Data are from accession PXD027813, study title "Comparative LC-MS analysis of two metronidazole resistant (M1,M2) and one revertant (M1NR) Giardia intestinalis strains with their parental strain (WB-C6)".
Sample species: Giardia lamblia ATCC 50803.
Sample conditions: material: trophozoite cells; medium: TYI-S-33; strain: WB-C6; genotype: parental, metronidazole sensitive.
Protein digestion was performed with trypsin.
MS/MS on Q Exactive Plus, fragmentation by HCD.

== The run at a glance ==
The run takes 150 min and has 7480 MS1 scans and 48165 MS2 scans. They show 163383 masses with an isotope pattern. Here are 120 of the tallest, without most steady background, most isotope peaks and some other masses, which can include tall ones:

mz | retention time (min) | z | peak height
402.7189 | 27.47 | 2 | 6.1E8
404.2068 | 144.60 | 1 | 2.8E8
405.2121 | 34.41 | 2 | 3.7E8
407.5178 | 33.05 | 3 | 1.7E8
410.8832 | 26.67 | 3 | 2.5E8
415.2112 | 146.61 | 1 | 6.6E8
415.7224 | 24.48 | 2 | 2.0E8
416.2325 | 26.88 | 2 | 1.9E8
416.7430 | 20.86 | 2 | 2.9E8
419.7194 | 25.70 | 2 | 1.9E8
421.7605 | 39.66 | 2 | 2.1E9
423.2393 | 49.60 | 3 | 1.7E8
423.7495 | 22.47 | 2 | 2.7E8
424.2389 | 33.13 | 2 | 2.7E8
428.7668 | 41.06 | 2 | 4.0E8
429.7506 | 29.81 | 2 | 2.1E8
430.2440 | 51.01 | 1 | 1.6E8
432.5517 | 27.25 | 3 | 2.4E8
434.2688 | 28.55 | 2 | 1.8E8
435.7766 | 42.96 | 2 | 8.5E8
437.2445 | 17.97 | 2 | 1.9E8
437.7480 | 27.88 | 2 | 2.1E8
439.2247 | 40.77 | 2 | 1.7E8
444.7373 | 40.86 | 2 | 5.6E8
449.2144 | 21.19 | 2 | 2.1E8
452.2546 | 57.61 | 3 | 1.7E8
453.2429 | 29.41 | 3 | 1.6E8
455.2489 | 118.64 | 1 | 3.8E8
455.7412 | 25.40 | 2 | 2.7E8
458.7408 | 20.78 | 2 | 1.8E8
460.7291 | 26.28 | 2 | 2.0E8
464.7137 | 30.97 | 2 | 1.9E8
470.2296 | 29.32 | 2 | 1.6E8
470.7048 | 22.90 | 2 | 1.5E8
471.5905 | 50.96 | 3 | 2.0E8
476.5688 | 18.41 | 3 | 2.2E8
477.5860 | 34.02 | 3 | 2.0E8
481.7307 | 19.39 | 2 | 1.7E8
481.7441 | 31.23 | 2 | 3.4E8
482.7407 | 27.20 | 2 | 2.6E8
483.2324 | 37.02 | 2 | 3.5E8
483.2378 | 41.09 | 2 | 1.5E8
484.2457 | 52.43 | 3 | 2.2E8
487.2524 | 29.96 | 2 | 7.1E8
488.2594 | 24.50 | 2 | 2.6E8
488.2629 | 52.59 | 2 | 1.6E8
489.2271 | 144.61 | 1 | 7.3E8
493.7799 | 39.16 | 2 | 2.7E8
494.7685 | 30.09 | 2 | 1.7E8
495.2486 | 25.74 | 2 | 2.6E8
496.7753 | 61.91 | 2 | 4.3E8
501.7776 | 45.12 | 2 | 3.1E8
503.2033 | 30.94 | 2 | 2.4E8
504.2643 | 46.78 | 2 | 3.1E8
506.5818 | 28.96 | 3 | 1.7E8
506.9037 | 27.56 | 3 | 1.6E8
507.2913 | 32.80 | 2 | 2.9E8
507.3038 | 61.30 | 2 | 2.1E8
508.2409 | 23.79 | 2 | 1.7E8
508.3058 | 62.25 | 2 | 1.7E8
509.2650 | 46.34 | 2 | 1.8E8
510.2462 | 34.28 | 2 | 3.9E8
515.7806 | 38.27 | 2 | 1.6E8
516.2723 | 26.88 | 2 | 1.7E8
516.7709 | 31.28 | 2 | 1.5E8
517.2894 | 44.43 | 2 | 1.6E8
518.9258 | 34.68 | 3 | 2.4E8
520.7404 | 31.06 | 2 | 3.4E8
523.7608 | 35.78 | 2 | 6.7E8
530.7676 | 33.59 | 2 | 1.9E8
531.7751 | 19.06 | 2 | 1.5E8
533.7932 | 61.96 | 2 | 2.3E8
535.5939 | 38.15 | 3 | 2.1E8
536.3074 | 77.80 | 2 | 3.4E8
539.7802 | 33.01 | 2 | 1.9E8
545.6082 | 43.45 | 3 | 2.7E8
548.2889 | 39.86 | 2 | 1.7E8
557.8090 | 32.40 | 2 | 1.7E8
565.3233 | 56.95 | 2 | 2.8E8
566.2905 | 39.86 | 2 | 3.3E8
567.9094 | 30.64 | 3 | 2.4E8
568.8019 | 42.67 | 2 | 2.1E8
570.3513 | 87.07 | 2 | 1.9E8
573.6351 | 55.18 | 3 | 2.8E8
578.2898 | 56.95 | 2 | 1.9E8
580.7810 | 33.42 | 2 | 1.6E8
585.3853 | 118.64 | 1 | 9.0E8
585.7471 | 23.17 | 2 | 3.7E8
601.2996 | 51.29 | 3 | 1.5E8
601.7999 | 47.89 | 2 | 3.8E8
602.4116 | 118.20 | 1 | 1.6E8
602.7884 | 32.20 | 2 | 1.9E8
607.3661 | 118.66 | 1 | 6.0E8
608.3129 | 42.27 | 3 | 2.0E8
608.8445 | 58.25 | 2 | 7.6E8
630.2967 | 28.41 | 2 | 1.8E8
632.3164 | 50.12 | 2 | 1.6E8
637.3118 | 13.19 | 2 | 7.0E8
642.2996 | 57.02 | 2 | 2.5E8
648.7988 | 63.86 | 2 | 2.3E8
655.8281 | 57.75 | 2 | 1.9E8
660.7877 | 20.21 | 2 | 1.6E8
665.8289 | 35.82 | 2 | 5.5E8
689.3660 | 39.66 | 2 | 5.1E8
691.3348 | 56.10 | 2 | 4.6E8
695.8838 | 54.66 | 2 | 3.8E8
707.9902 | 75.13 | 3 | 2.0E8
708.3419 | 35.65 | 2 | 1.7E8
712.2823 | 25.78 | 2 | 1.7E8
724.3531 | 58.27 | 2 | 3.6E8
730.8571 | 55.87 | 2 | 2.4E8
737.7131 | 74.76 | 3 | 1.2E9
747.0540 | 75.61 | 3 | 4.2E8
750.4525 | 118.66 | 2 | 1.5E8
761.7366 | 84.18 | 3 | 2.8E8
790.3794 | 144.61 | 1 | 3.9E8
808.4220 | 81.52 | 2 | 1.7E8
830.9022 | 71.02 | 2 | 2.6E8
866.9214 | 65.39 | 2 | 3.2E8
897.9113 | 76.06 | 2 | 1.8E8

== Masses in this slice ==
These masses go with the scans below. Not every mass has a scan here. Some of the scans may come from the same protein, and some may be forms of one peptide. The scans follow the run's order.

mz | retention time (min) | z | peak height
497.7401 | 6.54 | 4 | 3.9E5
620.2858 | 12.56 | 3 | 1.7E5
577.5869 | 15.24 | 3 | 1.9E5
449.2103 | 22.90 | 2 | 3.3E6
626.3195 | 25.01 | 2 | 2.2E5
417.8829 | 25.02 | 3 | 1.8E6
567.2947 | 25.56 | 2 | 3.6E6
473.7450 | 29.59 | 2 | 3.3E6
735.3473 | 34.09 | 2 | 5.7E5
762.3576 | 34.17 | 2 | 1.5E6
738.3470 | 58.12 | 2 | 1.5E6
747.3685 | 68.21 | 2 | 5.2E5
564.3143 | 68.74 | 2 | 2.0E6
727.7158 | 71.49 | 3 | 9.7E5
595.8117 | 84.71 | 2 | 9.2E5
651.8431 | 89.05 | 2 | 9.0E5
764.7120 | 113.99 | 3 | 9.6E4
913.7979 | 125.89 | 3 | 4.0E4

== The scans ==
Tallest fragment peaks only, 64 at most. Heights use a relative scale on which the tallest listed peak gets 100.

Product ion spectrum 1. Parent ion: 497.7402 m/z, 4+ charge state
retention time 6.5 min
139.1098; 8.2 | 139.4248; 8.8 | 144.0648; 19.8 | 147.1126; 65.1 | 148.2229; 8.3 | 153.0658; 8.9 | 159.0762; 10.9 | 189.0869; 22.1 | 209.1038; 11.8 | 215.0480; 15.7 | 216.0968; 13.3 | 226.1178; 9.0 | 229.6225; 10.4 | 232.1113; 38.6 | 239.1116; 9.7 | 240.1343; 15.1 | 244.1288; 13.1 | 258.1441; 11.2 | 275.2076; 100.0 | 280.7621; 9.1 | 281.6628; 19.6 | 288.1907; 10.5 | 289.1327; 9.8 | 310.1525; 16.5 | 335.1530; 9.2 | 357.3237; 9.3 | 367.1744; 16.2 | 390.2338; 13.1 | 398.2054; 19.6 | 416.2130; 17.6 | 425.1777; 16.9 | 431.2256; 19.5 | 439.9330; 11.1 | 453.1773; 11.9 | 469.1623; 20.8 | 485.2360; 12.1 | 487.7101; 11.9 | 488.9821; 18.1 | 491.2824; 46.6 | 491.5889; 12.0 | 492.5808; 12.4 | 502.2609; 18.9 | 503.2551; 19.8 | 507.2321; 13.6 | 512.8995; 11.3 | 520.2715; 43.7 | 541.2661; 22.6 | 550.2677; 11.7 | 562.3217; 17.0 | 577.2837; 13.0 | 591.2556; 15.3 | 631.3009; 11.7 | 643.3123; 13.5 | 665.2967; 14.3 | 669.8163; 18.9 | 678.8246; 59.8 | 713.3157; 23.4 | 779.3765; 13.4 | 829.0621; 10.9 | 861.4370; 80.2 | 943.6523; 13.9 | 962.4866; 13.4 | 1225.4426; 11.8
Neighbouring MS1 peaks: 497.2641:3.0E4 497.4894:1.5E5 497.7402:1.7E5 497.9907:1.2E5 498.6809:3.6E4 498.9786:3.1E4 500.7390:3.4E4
Possible sequences:
* KEGTSQADAHTPSDATDKK via the M+1 peak (99%)
Protein: Kinase, CAMKK (GL50803_0096363, A0A644F600)
Peak identities: 147.1126 y1+ | 159.0762 internal GT | 189.0869 internal TS | 209.1038 internal AH | 216.0968 internal SQ | 239.1116 internal HT | 240.1343 b2-H2O+ | 244.1288 internal DK | 258.1441 b2+ | 275.2076 y2+ | 281.6628 y5++ | 310.1525 internal AHT | 390.2338 y3+ | 398.2054 b4-H2O+ | 416.2130 b4+ | 425.1777 internal DAHT | 431.2256 y8++ | 485.2360 b5-H2O+ | 491.2824 y4+ | 503.2551 b5+ | 541.2661 y10-H2O++ | 550.2677 y10++ | 562.3217 y5+ | 577.2837 y11-NH3++ | 631.3009 b6+ | 643.3123 y12++ | 669.8163 y13-H2O++ | 678.8246 y13++ | 713.3157 b14++ | 861.4370 y8+ | 962.4866 y9+

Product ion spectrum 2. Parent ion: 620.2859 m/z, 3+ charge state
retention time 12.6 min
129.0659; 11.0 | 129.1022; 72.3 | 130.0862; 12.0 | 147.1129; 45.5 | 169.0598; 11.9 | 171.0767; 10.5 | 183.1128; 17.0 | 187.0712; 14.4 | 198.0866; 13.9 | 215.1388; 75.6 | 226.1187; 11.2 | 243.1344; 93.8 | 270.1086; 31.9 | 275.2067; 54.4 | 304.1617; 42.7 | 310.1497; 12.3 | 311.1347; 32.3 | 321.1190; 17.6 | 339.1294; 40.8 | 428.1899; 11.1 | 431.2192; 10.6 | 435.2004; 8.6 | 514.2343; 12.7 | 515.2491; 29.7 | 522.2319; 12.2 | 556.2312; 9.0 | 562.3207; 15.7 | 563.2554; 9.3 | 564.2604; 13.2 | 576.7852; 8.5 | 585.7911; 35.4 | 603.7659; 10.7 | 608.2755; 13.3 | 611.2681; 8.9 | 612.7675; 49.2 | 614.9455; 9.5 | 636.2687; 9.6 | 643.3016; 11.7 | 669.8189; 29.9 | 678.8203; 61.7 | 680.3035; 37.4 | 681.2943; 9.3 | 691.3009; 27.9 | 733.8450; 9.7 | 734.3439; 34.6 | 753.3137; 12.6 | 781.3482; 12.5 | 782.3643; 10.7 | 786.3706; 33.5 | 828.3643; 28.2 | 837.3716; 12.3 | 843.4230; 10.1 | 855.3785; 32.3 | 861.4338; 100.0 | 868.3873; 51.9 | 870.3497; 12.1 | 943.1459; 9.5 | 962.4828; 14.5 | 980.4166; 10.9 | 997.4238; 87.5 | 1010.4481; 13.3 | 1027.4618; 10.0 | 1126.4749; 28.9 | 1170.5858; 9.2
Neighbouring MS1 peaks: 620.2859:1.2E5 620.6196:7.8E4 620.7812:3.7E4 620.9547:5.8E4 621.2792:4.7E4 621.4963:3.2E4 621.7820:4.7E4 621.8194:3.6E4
Possible sequences:
* EGTSQADAHTPSDATDKK (99%)
Protein: Kinase, CAMKK (GL50803_0096363, A0A644F600)
Peak identities: 129.1022 y1-H2O+ | 130.0862 y1-NH3+ | 147.1129 y1+ | 169.0598 b2-H2O+ | 187.0712 b2+ | 270.1086 b3-H2O+ | 275.2067 y2+ | 310.1497 internal AHT | 431.2192 y8++ | 556.2312 b6-H2O+ | 562.3207 y5+ | 576.7852 y11-H2O++ | 585.7911 y11++ | 643.3016 y12++ | 669.8189 y13-H2O++ | 678.8203 y13++ | 733.8450 y14-H2O++ | 734.3439 y14-NH3++ | 786.3706 y15++ | 843.4230 y8-H2O+ | 861.4338 y8+ | 962.4828 y9+ | 980.4166 b10-H2O+ | 1170.5858 y11+

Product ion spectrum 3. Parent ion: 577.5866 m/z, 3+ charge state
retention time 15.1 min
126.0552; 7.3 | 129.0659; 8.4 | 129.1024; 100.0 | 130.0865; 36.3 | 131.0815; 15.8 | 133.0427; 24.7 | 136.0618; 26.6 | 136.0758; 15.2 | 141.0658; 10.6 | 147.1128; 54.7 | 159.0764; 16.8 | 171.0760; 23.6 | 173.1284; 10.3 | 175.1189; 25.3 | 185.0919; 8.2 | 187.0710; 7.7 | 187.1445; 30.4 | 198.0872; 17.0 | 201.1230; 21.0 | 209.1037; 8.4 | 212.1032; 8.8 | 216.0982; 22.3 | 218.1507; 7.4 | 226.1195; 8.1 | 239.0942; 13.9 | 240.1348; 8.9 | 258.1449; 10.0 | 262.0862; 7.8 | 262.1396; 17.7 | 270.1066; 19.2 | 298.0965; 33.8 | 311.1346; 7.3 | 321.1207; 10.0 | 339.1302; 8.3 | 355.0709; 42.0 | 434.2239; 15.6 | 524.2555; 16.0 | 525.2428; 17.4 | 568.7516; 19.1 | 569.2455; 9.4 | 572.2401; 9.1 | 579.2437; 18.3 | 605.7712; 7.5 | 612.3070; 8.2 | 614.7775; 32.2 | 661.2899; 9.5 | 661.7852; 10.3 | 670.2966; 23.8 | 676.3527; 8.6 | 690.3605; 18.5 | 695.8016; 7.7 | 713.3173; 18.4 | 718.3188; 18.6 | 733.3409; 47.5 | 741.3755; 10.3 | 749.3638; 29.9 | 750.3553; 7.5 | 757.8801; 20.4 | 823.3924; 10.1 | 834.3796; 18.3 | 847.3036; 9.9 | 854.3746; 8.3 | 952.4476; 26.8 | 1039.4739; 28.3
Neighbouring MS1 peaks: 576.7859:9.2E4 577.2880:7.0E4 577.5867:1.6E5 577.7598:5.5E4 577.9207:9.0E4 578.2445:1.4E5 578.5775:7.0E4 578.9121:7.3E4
Compared with scan 2, this peptide measures about 128.10 Da lighter. Recurring here: that scan's b2+ and y1+. Moved by the same mass, divided by the ion's charge: that scan's y5+ to 434.2239 (y4+ here), y8+ to 733.3409 (y7+ here), y9+ to 834.3796 (y8+ here), y13++ to 614.7775 (y12++ here).
Possible sequences:
* EGTSQADAHTPSDATDK (90%)
Protein: Kinase, CAMKK (GL50803_0096363, A0A644F600)
Peak identities: 129.1024 y1-H2O+ | 130.0865 y1-NH3+ | 147.1128 y1+ | 159.0764 a2+ | 187.0710 b2+ | 209.1037 y4-NH3++ | 262.1396 y2+ | 270.1066 b3-H2O+ | 434.2239 y4+ | 605.7712 y12-H2O++ | 614.7775 y12++ | 670.2966 y13-NH3++ | 713.3173 y14-H2O++ | 733.3409 y7+ | 834.3796 y8+

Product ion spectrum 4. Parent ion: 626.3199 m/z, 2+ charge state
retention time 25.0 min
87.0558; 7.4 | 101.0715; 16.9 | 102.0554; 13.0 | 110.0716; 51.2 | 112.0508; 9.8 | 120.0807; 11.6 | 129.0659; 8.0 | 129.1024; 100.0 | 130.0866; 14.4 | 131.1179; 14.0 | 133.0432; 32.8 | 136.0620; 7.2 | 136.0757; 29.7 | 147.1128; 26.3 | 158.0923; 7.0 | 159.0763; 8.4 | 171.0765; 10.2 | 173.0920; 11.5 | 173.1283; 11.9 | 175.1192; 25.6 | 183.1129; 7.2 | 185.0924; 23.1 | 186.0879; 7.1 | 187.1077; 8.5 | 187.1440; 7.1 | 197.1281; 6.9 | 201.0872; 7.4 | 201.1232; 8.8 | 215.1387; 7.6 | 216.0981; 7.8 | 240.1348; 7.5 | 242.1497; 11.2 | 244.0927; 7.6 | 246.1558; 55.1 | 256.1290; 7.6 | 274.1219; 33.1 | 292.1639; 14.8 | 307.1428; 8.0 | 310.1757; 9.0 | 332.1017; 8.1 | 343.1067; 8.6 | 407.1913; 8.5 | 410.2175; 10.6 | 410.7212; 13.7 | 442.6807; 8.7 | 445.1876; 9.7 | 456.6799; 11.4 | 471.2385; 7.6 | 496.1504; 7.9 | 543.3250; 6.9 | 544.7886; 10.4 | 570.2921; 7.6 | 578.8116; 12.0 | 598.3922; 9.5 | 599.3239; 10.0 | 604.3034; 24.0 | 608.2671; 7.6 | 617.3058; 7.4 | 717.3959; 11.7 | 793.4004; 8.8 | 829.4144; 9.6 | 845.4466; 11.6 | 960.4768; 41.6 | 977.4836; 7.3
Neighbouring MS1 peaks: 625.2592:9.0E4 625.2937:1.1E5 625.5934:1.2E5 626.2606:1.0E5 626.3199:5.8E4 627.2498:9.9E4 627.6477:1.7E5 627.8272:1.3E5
Possible sequences:
* YKDQLTAADAR (99%)
Protein: Uncharacterized protein (GL50803_0017403, A8B8L6)
Peak identities: 101.0715 Q immonium | 136.0757 Y immonium | 158.0923 y1-NH3+ | 175.1192 y1+ | 246.1558 y2+ | 292.1639 b2+ | 407.1913 b3+ | 544.7886 y10++ | 604.3034 y6+ | 617.3058 precursor-H2O++ | 717.3959 y7+ | 845.4466 y8+ | 960.4768 y9+

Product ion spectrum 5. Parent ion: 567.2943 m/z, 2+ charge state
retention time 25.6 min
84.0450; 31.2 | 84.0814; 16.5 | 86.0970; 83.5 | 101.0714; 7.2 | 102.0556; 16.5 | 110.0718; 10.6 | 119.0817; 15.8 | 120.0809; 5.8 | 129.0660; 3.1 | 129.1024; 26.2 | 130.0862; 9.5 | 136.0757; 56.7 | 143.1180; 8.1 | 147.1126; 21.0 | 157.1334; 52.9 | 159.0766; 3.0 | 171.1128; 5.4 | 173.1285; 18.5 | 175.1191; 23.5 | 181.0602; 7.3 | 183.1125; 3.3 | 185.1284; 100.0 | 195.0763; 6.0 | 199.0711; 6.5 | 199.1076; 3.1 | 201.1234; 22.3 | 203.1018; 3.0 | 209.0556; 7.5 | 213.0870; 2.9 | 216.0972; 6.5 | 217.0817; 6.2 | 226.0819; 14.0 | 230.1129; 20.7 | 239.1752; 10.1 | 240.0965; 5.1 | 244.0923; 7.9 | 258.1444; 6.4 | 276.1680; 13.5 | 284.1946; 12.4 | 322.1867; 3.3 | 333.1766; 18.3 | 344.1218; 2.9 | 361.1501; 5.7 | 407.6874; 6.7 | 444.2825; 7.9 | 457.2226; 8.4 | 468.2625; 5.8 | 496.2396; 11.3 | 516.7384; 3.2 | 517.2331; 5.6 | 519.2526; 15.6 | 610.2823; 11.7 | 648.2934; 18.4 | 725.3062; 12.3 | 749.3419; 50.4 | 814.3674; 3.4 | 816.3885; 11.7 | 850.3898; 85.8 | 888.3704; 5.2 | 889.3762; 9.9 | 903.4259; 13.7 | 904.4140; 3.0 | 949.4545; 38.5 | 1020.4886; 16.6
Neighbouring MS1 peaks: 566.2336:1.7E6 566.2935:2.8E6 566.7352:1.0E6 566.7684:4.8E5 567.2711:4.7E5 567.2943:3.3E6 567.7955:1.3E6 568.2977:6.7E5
Possible sequences:
* LAVTTENETR (99%)
Protein: Uncharacterized protein (GL50803_0017403, A8B8L6)
Peak identities: 84.0450 E-H2O immonium | 86.0970 L/I immonium | 102.0556 E immonium | 143.1180 internal AV-CO | 157.1334 a2+ | 171.1128 internal AV | 173.1285 internal VT-CO | 175.1191 y1+ | 183.1125 internal VT-H2O | 185.1284 b2+ | 201.1234 internal VT | 203.1018 internal TT | 216.0972 internal EN-CO | 226.0819 internal EN-H2O | 244.0923 internal EN | 276.1680 y2+ | 284.1946 b3+ | 519.2526 y4+ | 648.2934 y5+ | 749.3419 y6+ | 850.3898 y7+ | 949.4545 y8+ | 1020.4886 y9+

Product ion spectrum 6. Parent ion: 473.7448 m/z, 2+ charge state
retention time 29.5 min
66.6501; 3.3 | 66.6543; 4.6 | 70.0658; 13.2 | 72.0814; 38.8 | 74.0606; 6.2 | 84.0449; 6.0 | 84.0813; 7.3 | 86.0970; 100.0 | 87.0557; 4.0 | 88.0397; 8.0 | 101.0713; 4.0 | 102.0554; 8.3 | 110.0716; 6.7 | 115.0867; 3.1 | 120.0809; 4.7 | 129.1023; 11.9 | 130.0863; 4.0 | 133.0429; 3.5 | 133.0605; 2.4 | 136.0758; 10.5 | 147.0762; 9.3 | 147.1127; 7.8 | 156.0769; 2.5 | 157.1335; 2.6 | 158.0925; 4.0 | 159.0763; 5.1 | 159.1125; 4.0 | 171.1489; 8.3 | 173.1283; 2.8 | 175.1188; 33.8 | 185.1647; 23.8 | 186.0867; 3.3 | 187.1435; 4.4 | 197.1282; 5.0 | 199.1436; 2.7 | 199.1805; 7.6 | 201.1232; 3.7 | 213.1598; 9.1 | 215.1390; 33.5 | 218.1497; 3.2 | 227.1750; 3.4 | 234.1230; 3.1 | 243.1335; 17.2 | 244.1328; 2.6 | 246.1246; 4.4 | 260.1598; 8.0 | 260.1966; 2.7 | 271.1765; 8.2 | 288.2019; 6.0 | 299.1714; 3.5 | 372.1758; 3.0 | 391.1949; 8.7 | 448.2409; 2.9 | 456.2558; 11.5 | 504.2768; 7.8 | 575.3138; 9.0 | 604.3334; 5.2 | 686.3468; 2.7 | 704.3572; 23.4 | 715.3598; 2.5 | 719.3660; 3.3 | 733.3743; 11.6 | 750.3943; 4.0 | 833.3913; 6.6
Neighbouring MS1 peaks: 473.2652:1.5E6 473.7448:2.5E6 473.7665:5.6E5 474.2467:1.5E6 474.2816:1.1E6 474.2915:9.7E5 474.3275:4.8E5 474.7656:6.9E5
Possible sequences:
* LEEALSER (99%)
Protein: Uncharacterized protein (GL50803_0017403, A8B8L6)
Peak identities: 84.0449 E-H2O immonium | 86.0970 L/I immonium | 102.0554 E immonium | 158.0925 y1-NH3+ | 173.1283 internal LS-CO | 175.1188 y1+ | 201.1232 internal LS | 215.1390 a2+ | 243.1335 b2+ | 372.1758 b3+ | 391.1949 y3+ | 504.2768 y4+ | 575.3138 y5+ | 686.3468 y6-H2O+ | 704.3572 y6+ | 833.3913 y7+

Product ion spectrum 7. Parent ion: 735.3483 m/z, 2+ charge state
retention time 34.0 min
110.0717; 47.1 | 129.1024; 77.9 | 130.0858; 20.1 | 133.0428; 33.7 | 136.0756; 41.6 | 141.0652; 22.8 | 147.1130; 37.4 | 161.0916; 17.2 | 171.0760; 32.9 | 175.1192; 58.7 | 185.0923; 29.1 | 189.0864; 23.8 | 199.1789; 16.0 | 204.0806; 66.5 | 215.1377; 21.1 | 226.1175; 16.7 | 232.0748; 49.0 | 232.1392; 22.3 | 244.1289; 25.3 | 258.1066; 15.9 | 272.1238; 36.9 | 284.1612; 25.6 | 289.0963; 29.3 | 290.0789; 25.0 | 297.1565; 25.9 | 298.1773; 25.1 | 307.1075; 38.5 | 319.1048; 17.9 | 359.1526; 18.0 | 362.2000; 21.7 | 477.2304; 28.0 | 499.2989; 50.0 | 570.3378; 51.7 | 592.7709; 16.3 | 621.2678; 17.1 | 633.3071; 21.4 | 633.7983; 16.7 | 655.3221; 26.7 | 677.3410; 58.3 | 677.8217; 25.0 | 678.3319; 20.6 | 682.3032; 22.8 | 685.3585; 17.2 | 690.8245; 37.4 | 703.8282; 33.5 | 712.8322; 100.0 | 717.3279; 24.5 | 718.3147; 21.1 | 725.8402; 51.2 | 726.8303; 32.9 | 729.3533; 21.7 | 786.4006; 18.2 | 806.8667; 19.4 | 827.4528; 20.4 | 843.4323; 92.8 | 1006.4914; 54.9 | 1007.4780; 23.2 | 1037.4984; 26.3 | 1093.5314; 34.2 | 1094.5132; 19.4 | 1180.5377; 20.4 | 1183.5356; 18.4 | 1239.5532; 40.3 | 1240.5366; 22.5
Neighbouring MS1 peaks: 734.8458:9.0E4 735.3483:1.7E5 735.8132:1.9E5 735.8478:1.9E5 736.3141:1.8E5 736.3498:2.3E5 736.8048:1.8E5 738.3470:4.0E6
Possible sequences:
* STTSSYGTDAPQVR (99%)
Protein: Kinase, CAMKK (GL50803_0096363, A0A644F600)
Peak identities: 136.0756 Y immonium | 161.0916 a2+ | 171.0760 b2-H2O+ | 175.1192 y1+ | 189.0864 b2+ | 272.1238 b3-H2O+ | 297.1565 internal APQ | 359.1526 b4-H2O+ | 499.2989 y4+ | 570.3378 y5+ | 685.3585 y6+ | 726.8303 precursor-NH3++ | 786.4006 y7+ | 843.4323 y8+ | 1006.4914 y9+ | 1093.5314 y10+ | 1180.5377 y11+

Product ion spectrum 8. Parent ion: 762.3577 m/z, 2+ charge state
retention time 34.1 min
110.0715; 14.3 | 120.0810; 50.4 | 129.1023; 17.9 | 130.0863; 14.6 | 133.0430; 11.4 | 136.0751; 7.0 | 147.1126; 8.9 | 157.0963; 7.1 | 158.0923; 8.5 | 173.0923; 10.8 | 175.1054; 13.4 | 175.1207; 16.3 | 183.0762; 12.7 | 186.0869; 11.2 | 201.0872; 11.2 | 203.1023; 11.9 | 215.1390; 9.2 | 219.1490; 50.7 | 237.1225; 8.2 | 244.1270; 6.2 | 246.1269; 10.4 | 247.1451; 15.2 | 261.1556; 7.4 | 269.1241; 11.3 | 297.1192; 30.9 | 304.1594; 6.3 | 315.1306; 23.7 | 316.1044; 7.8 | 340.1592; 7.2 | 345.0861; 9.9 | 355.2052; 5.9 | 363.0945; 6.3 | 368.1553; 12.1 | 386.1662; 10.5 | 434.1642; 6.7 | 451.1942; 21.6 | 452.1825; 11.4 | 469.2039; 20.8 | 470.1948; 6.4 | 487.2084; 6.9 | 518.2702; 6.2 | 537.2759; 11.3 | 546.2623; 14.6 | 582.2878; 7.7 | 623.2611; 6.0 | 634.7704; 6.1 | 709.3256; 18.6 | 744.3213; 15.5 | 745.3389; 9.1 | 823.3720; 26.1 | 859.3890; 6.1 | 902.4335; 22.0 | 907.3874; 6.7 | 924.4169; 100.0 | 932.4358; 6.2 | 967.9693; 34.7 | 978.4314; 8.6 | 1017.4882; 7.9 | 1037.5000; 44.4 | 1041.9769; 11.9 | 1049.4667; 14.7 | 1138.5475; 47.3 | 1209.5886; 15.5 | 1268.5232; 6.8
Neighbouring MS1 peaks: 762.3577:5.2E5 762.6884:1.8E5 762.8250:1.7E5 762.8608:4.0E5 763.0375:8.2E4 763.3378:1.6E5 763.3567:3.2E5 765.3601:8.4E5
Possible sequences:
* EANATITNYNQER (99%)
Protein: Uncharacterized protein (GL50803_0017403, A8B8L6)
Peak identities: 136.0751 Y immonium | 158.0923 y1-NH3+ | 173.0923 a2+ | 175.1207 y1+ | 183.0762 b2-H2O+ | 186.0869 internal AN | 201.0872 b2+ | 215.1390 internal TI | 297.1192 b3-H2O+ | 304.1594 y2+ | 315.1306 b3+ | 368.1553 b4-H2O+ | 386.1662 b4+ | 469.2039 b5-H2O+ | 487.2084 b5+ | 546.2623 y4+ | 582.2878 b6-H2O+ | 709.3256 y5+ | 823.3720 y6+ | 907.3874 y7-NH3+ | 924.4169 y7+ | 1037.5000 y8+ | 1138.5475 y9+ | 1209.5886 y10+

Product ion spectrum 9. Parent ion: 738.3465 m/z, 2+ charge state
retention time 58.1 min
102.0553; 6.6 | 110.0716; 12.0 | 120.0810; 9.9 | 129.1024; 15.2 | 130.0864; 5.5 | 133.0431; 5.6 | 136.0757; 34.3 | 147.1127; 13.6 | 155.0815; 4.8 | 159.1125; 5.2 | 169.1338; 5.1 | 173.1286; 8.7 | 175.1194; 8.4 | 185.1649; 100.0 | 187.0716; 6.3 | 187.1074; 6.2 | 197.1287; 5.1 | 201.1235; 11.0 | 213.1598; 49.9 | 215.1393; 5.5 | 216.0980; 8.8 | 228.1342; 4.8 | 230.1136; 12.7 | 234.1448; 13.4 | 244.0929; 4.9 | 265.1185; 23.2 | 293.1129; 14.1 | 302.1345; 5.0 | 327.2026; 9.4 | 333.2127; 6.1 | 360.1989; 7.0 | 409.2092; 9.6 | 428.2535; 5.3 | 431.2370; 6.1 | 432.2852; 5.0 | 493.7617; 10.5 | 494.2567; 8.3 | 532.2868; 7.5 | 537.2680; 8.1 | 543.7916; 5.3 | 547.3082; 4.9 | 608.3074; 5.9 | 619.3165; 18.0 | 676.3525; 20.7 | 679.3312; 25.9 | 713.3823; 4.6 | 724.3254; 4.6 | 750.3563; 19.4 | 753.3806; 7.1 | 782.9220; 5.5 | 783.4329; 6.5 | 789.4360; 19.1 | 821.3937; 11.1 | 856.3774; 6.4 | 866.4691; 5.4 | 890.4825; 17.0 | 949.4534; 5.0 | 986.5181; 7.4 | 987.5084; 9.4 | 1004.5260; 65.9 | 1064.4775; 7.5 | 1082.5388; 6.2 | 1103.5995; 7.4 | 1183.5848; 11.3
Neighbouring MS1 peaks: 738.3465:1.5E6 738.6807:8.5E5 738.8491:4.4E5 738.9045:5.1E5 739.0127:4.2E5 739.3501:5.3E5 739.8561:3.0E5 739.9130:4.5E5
Possible sequences:
* YETSEINYSELK (90%)
Protein: Uncharacterized protein (GL50803_0017403, A8B8L6)
Peak identities: 102.0553 E immonium | 129.1024 y1-H2O+ | 130.0864 y1-NH3+ | 136.0757 Y immonium | 147.1127 y1+ | 265.1185 a2+ | 293.1129 b2+ | 753.3806 y6+ | 866.4691 y7+ | 1082.5388 y9+ | 1183.5848 y10+

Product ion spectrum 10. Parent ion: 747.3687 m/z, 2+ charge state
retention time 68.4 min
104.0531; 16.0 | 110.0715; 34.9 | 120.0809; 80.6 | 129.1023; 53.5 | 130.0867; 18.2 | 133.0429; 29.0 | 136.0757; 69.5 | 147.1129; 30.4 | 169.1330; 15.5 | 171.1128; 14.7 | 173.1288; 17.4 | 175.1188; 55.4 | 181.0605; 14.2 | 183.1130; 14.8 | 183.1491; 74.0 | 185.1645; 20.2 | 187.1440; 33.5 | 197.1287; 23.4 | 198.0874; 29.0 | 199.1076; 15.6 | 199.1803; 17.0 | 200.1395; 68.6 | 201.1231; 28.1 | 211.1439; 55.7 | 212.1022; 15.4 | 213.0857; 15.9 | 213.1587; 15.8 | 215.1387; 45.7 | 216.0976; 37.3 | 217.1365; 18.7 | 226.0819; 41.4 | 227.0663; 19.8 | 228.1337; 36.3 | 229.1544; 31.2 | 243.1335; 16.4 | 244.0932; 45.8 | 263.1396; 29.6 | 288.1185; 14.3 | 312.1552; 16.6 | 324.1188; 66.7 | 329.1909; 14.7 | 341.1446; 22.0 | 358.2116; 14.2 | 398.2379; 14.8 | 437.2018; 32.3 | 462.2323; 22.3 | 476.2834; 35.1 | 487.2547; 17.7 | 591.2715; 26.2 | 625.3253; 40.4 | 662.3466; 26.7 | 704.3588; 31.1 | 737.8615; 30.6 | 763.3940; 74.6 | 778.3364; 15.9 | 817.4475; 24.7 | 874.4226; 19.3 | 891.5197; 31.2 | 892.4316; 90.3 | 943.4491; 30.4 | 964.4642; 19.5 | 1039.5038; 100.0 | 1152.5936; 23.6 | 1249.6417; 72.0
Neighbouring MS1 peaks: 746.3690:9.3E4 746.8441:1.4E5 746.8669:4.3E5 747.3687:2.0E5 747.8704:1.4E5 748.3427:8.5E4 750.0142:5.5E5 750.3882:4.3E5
Possible sequences:
* QDPLFETADTSIR via the M+1 peak (99%)
Protein: Uncharacterized protein (GL50803_0017403, A8B8L6)
Peak identities: 120.0809 F immonium | 173.1288 internal SI-CO | 175.1188 y1+ | 183.1130 internal SI-H2O | 183.1491 internal PL-CO | 201.1231 internal SI | 211.1439 internal PL | 213.0857 internal DP | 216.0976 a2+ | 226.0819 b2-H2O+ | 227.0663 b2-NH3+ | 244.0932 b2+ | 288.1185 internal TAD | 324.1188 b3-NH3+ | 341.1446 b3+ | 358.2116 y3-NH3+ | 437.2018 b4-NH3+ | 476.2834 y4+ | 487.2547 internal PLFE | 625.3253 y11++ | 662.3466 y6+ | 737.8615 precursor-H2O++ | 763.3940 y7+ | 874.4226 y8-H2O+ | 892.4316 y8+ | 1039.5038 y9+ | 1152.5936 y10+ | 1249.6417 y11+

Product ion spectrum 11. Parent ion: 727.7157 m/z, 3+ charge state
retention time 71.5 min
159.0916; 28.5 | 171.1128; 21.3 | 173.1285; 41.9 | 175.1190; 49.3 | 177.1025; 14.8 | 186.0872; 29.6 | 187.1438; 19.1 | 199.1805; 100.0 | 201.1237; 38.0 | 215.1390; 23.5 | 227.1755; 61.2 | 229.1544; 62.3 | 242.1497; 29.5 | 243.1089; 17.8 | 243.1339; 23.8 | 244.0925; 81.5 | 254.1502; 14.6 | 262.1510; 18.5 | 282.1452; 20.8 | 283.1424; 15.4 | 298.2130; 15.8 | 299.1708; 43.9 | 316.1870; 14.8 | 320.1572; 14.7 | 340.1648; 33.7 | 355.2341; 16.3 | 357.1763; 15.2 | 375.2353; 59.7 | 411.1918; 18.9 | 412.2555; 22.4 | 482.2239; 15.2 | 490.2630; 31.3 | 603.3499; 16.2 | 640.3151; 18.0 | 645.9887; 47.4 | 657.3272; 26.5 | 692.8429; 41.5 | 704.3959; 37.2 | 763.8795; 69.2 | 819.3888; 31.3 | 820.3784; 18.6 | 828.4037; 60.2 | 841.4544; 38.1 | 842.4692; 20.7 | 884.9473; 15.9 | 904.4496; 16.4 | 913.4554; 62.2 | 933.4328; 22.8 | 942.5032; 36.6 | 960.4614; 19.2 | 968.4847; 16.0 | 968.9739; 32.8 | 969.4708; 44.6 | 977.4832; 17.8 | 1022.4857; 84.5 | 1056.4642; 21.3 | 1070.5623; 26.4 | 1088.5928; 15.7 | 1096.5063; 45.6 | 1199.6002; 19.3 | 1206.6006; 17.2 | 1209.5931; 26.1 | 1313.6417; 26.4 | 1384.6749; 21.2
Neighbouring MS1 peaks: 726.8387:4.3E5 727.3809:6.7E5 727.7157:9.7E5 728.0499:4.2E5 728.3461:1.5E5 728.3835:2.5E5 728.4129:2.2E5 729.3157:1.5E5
Possible sequences:
* ILQGLEAAANEQTHTIDISR via the M+1 peak (99%)
Protein: Uncharacterized protein (GL50803_0017403, A8B8L6)
Peak identities: 171.1128 internal GL | 173.1285 internal IS-CO | 175.1190 y1+ | 186.0872 internal QG | 187.1438 internal TI-CO | 199.1805 a2+ | 201.1237 internal IS | 215.1390 internal TI | 227.1755 b2+ | 242.1497 internal LQ | 243.1339 internal LE | 244.0925 internal NE | 262.1510 y2+ | 299.1708 internal LQG | 355.2341 b3+ | 375.2353 y3+ | 412.2555 b4+ | 490.2630 y4+ | 603.3499 y5+ | 657.3272 y11++ | 692.8429 y12++ | 704.3959 y6+ | 763.8795 y14++ | 819.3888 y15-H2O++ | 828.4037 y15++ | 841.4544 y7+ | 884.9473 y16++ | 904.4496 y17-H2O++ | 913.4554 y17++ | 942.5032 y8+ | 968.4847 y18-H2O++ | 968.9739 y18-NH3++ | 969.4708 y18-NH3++ iso1 | 977.4832 y18++ | 1070.5623 y9+ | 1199.6002 y10+ | 1313.6417 y11+ | 1384.6749 y12+

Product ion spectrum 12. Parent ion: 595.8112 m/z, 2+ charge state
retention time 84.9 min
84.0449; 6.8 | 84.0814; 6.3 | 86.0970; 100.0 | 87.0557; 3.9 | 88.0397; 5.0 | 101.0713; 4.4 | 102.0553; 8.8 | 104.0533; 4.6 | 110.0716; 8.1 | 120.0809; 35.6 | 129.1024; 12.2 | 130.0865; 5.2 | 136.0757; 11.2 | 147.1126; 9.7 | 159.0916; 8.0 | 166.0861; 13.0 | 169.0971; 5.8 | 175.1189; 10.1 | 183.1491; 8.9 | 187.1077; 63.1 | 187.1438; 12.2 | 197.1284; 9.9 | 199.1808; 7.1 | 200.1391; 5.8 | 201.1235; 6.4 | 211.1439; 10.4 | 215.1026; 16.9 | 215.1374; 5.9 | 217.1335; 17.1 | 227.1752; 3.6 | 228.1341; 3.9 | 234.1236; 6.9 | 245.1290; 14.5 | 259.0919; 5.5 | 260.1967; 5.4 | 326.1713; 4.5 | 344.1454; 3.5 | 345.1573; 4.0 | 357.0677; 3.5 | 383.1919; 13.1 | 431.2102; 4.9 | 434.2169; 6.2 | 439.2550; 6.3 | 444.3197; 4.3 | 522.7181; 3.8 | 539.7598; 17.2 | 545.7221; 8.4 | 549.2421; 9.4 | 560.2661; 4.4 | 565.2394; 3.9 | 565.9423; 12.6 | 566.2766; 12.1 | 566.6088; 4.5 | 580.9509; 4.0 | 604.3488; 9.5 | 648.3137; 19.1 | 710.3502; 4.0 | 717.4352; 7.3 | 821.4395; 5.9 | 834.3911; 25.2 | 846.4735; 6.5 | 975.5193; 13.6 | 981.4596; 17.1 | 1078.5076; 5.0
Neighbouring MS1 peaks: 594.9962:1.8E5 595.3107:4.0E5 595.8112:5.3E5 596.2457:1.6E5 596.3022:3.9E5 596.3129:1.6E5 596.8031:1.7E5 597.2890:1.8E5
Possible sequences:
* DVEEIC(cam)ALLK via the M+1 peak (95%)
Protein: Uncharacterized protein (GL50803_0017403, A8B8L6)
Peak identities: 84.0449 E-H2O immonium | 84.0814 K-NH3 immonium | 86.0970 L/I immonium | 88.0397 a1+ | 102.0553 E immonium | 129.1024 y1-H2O+ | 130.0865 y1-NH3+ | 147.1126 y1+ | 187.1077 a2+ | 215.1026 b2+ | 260.1967 y2+ | 344.1454 b3+ | 345.1573 internal IC(cam)A | 444.3197 y4+ | 604.3488 y5+ | 717.4352 y6+ | 846.4735 y7+ | 975.5193 y8+

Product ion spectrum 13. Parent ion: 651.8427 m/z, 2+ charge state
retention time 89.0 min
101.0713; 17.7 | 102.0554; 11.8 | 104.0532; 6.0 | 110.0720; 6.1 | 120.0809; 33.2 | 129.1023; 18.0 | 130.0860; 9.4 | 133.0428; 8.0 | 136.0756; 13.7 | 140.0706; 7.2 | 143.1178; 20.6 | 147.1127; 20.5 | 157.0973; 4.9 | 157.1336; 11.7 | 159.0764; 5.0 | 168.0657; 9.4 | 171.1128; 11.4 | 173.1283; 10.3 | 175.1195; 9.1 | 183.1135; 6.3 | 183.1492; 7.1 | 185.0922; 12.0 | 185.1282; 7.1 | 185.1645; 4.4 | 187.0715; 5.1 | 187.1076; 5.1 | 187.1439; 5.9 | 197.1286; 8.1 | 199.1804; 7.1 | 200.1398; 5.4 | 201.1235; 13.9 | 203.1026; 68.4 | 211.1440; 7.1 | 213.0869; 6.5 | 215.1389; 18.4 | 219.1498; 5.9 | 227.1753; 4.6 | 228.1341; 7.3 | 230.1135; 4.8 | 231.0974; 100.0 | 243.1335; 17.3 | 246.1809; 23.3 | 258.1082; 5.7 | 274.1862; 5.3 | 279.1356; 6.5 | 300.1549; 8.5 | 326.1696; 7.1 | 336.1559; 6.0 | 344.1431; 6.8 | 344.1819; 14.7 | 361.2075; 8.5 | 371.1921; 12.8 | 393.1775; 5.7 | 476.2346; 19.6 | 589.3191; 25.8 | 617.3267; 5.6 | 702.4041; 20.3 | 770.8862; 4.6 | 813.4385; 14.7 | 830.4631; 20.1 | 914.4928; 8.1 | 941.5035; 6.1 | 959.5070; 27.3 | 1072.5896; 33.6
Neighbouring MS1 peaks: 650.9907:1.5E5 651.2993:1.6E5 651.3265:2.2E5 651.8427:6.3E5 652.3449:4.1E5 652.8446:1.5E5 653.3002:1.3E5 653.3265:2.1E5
Possible sequences:
* TELEQILDDVK (99%)
Protein: Uncharacterized protein (GL50803_0016812, A8BDY4)
Peak identities: 101.0713 Q immonium | 102.0554 E immonium | 129.1023 y1-H2O+ | 130.0860 y1-NH3+ | 147.1127 y1+ | 199.1804 internal IL-CO | 203.1026 a2+ | 213.0869 b2-H2O+ | 215.1389 internal EL-CO | 227.1753 internal IL | 230.1135 internal EQ-CO | 231.0974 b2+ | 243.1335 internal EL | 246.1809 y2+ | 258.1082 internal EQ | 326.1696 b3-H2O+ | 344.1431 internal LDD | 344.1819 b3+ | 361.2075 y3+ | 371.1921 internal LEQ | 476.2346 y4+ | 589.3191 y5+ | 702.4041 y6+ | 813.4385 y7-NH3+ | 830.4631 y7+ | 959.5070 y8+ | 1072.5896 y9+

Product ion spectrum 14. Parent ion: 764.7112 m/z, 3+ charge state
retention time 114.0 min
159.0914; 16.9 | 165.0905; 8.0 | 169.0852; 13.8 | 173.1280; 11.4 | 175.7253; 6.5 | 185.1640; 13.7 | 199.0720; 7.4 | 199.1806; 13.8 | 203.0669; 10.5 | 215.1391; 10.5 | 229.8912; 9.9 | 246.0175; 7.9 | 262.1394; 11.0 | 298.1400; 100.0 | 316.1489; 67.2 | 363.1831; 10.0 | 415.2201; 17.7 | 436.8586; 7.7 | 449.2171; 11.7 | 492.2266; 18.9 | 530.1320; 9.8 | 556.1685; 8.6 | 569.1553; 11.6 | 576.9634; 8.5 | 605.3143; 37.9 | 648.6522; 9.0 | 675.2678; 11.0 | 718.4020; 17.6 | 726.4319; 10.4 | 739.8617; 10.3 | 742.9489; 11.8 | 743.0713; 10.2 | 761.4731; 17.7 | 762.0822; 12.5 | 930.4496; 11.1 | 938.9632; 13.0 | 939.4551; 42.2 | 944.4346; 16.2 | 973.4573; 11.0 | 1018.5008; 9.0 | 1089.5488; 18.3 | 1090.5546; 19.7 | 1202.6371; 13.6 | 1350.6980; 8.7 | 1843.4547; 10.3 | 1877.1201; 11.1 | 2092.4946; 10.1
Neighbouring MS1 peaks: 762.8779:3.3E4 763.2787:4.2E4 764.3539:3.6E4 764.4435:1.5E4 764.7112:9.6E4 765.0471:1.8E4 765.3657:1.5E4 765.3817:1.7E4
Possible sequences:
* DSLVPGDQNYLANWLIETDK via the M+1 peak (98%)
Protein: Kinase, CAMKK (GL50803_0096363, A0A644F600)
Peak identities: 159.0914 W immonium | 203.0669 b2+ | 262.1394 y2+ | 298.1400 b3-H2O+ | 316.1489 b3+ | 363.1831 y3+ | 415.2201 b4+ | 492.2266 y4+ | 605.3143 y5+ | 675.2678 internal PGDQNY | 718.4020 y6+ | 930.4496 y16-NH3++ | 938.9632 y16++ | 1018.5008 y8+ | 1089.5488 y9+ | 1090.5546 y9+ iso1 | 1202.6371 y10+

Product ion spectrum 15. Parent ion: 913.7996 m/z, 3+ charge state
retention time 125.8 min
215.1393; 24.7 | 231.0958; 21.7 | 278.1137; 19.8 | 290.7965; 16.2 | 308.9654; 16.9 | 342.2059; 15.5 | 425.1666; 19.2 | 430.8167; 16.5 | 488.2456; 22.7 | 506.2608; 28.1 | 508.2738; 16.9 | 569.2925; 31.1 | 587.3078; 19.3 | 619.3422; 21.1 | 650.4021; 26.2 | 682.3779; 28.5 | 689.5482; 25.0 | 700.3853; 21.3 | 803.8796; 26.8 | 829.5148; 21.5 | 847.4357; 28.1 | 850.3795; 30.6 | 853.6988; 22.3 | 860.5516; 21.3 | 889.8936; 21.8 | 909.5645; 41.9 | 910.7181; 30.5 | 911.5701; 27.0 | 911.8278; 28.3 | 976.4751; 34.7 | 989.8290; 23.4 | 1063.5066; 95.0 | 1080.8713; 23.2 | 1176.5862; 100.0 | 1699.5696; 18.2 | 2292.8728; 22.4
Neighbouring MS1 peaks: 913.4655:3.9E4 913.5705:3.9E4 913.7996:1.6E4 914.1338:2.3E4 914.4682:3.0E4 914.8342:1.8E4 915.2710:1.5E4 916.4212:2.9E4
Possible sequences:
* AVSDLTILTEEYNILSENNIMLDK via the M+1 peak (90%)
Protein: Uncharacterized protein (GL50803_0017403, A8B8L6)
Peak identities: 215.1393 internal LT | 231.0958 internal TE | 278.1137 internal YN | 488.2456 y4-H2O+ | 506.2608 y4+ | 569.2925 b6-H2O+ | 587.3078 b6+ | 619.3422 y5+ | 682.3779 b7-H2O+ | 700.3853 b7+ | 847.4357 y7+ | 976.4751 y8+ | 1063.5066 y9+ | 1176.5862 y10+

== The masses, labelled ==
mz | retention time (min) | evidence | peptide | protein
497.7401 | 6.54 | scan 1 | KEGTSQADAHTPSDATDKK via the M+1 peak | Kinase, CAMKK (A0A644F600)
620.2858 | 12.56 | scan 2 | EGTSQADAHTPSDATDKK | Kinase, CAMKK (A0A644F600)
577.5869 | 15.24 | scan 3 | EGTSQADAHTPSDATDK | Kinase, CAMKK (A0A644F600)
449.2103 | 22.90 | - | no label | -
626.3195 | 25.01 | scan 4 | YKDQLTAADAR | Uncharacterized protein (A8B8L6)
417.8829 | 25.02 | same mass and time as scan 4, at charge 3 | YKDQLTAADAR | Uncharacterized protein (A8B8L6)
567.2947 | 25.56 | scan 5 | LAVTTENETR | Uncharacterized protein (A8B8L6)
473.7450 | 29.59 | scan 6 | LEEALSER | Uncharacterized protein (A8B8L6)
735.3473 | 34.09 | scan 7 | STTSSYGTDAPQVR | Kinase, CAMKK (A0A644F600)
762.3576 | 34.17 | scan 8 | EANATITNYNQER | Uncharacterized protein (A8B8L6)
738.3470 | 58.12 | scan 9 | YETSEINYSELK | Uncharacterized protein (A8B8L6)
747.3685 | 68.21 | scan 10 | QDPLFETADTSIR via the M+1 peak | Uncharacterized protein (A8B8L6)
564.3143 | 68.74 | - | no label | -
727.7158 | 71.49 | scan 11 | ILQGLEAAANEQTHTIDISR via the M+1 peak | Uncharacterized protein (A8B8L6)
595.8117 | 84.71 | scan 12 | DVEEIC(cam)ALLK via the M+1 peak | Uncharacterized protein (A8B8L6)
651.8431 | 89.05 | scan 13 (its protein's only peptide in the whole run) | TELEQILDDVK | Uncharacterized protein (A8BDY4) (rests on one peptide)
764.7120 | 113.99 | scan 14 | DSLVPGDQNYLANWLIETDK via the M+1 peak | Kinase, CAMKK (A0A644F600)
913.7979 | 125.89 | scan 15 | AVSDLTILTEEYNILSENNIMLDK via the M+1 peak | Uncharacterized protein (A8B8L6)

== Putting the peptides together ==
- Scans 1, 2, 3, 7 and 14: 5 peptides of Kinase, CAMKK (GL50803_0096363, A0A644F600). These scans cover residues 883-901, 2077-2090 and 2303-2322 of its 2711 residues.
- Scans 4, 5, 6, 8, 9, 10, 11, 12 and 15: 9 peptides of Uncharacterized protein (GL50803_0017403, A8B8L6). These scans cover residues 46-58, 185-204, 829-841, 862-873, 928-951, 1026-1033, 1099-1109, 1138-1147 and 1243-1252 of its 1576 residues.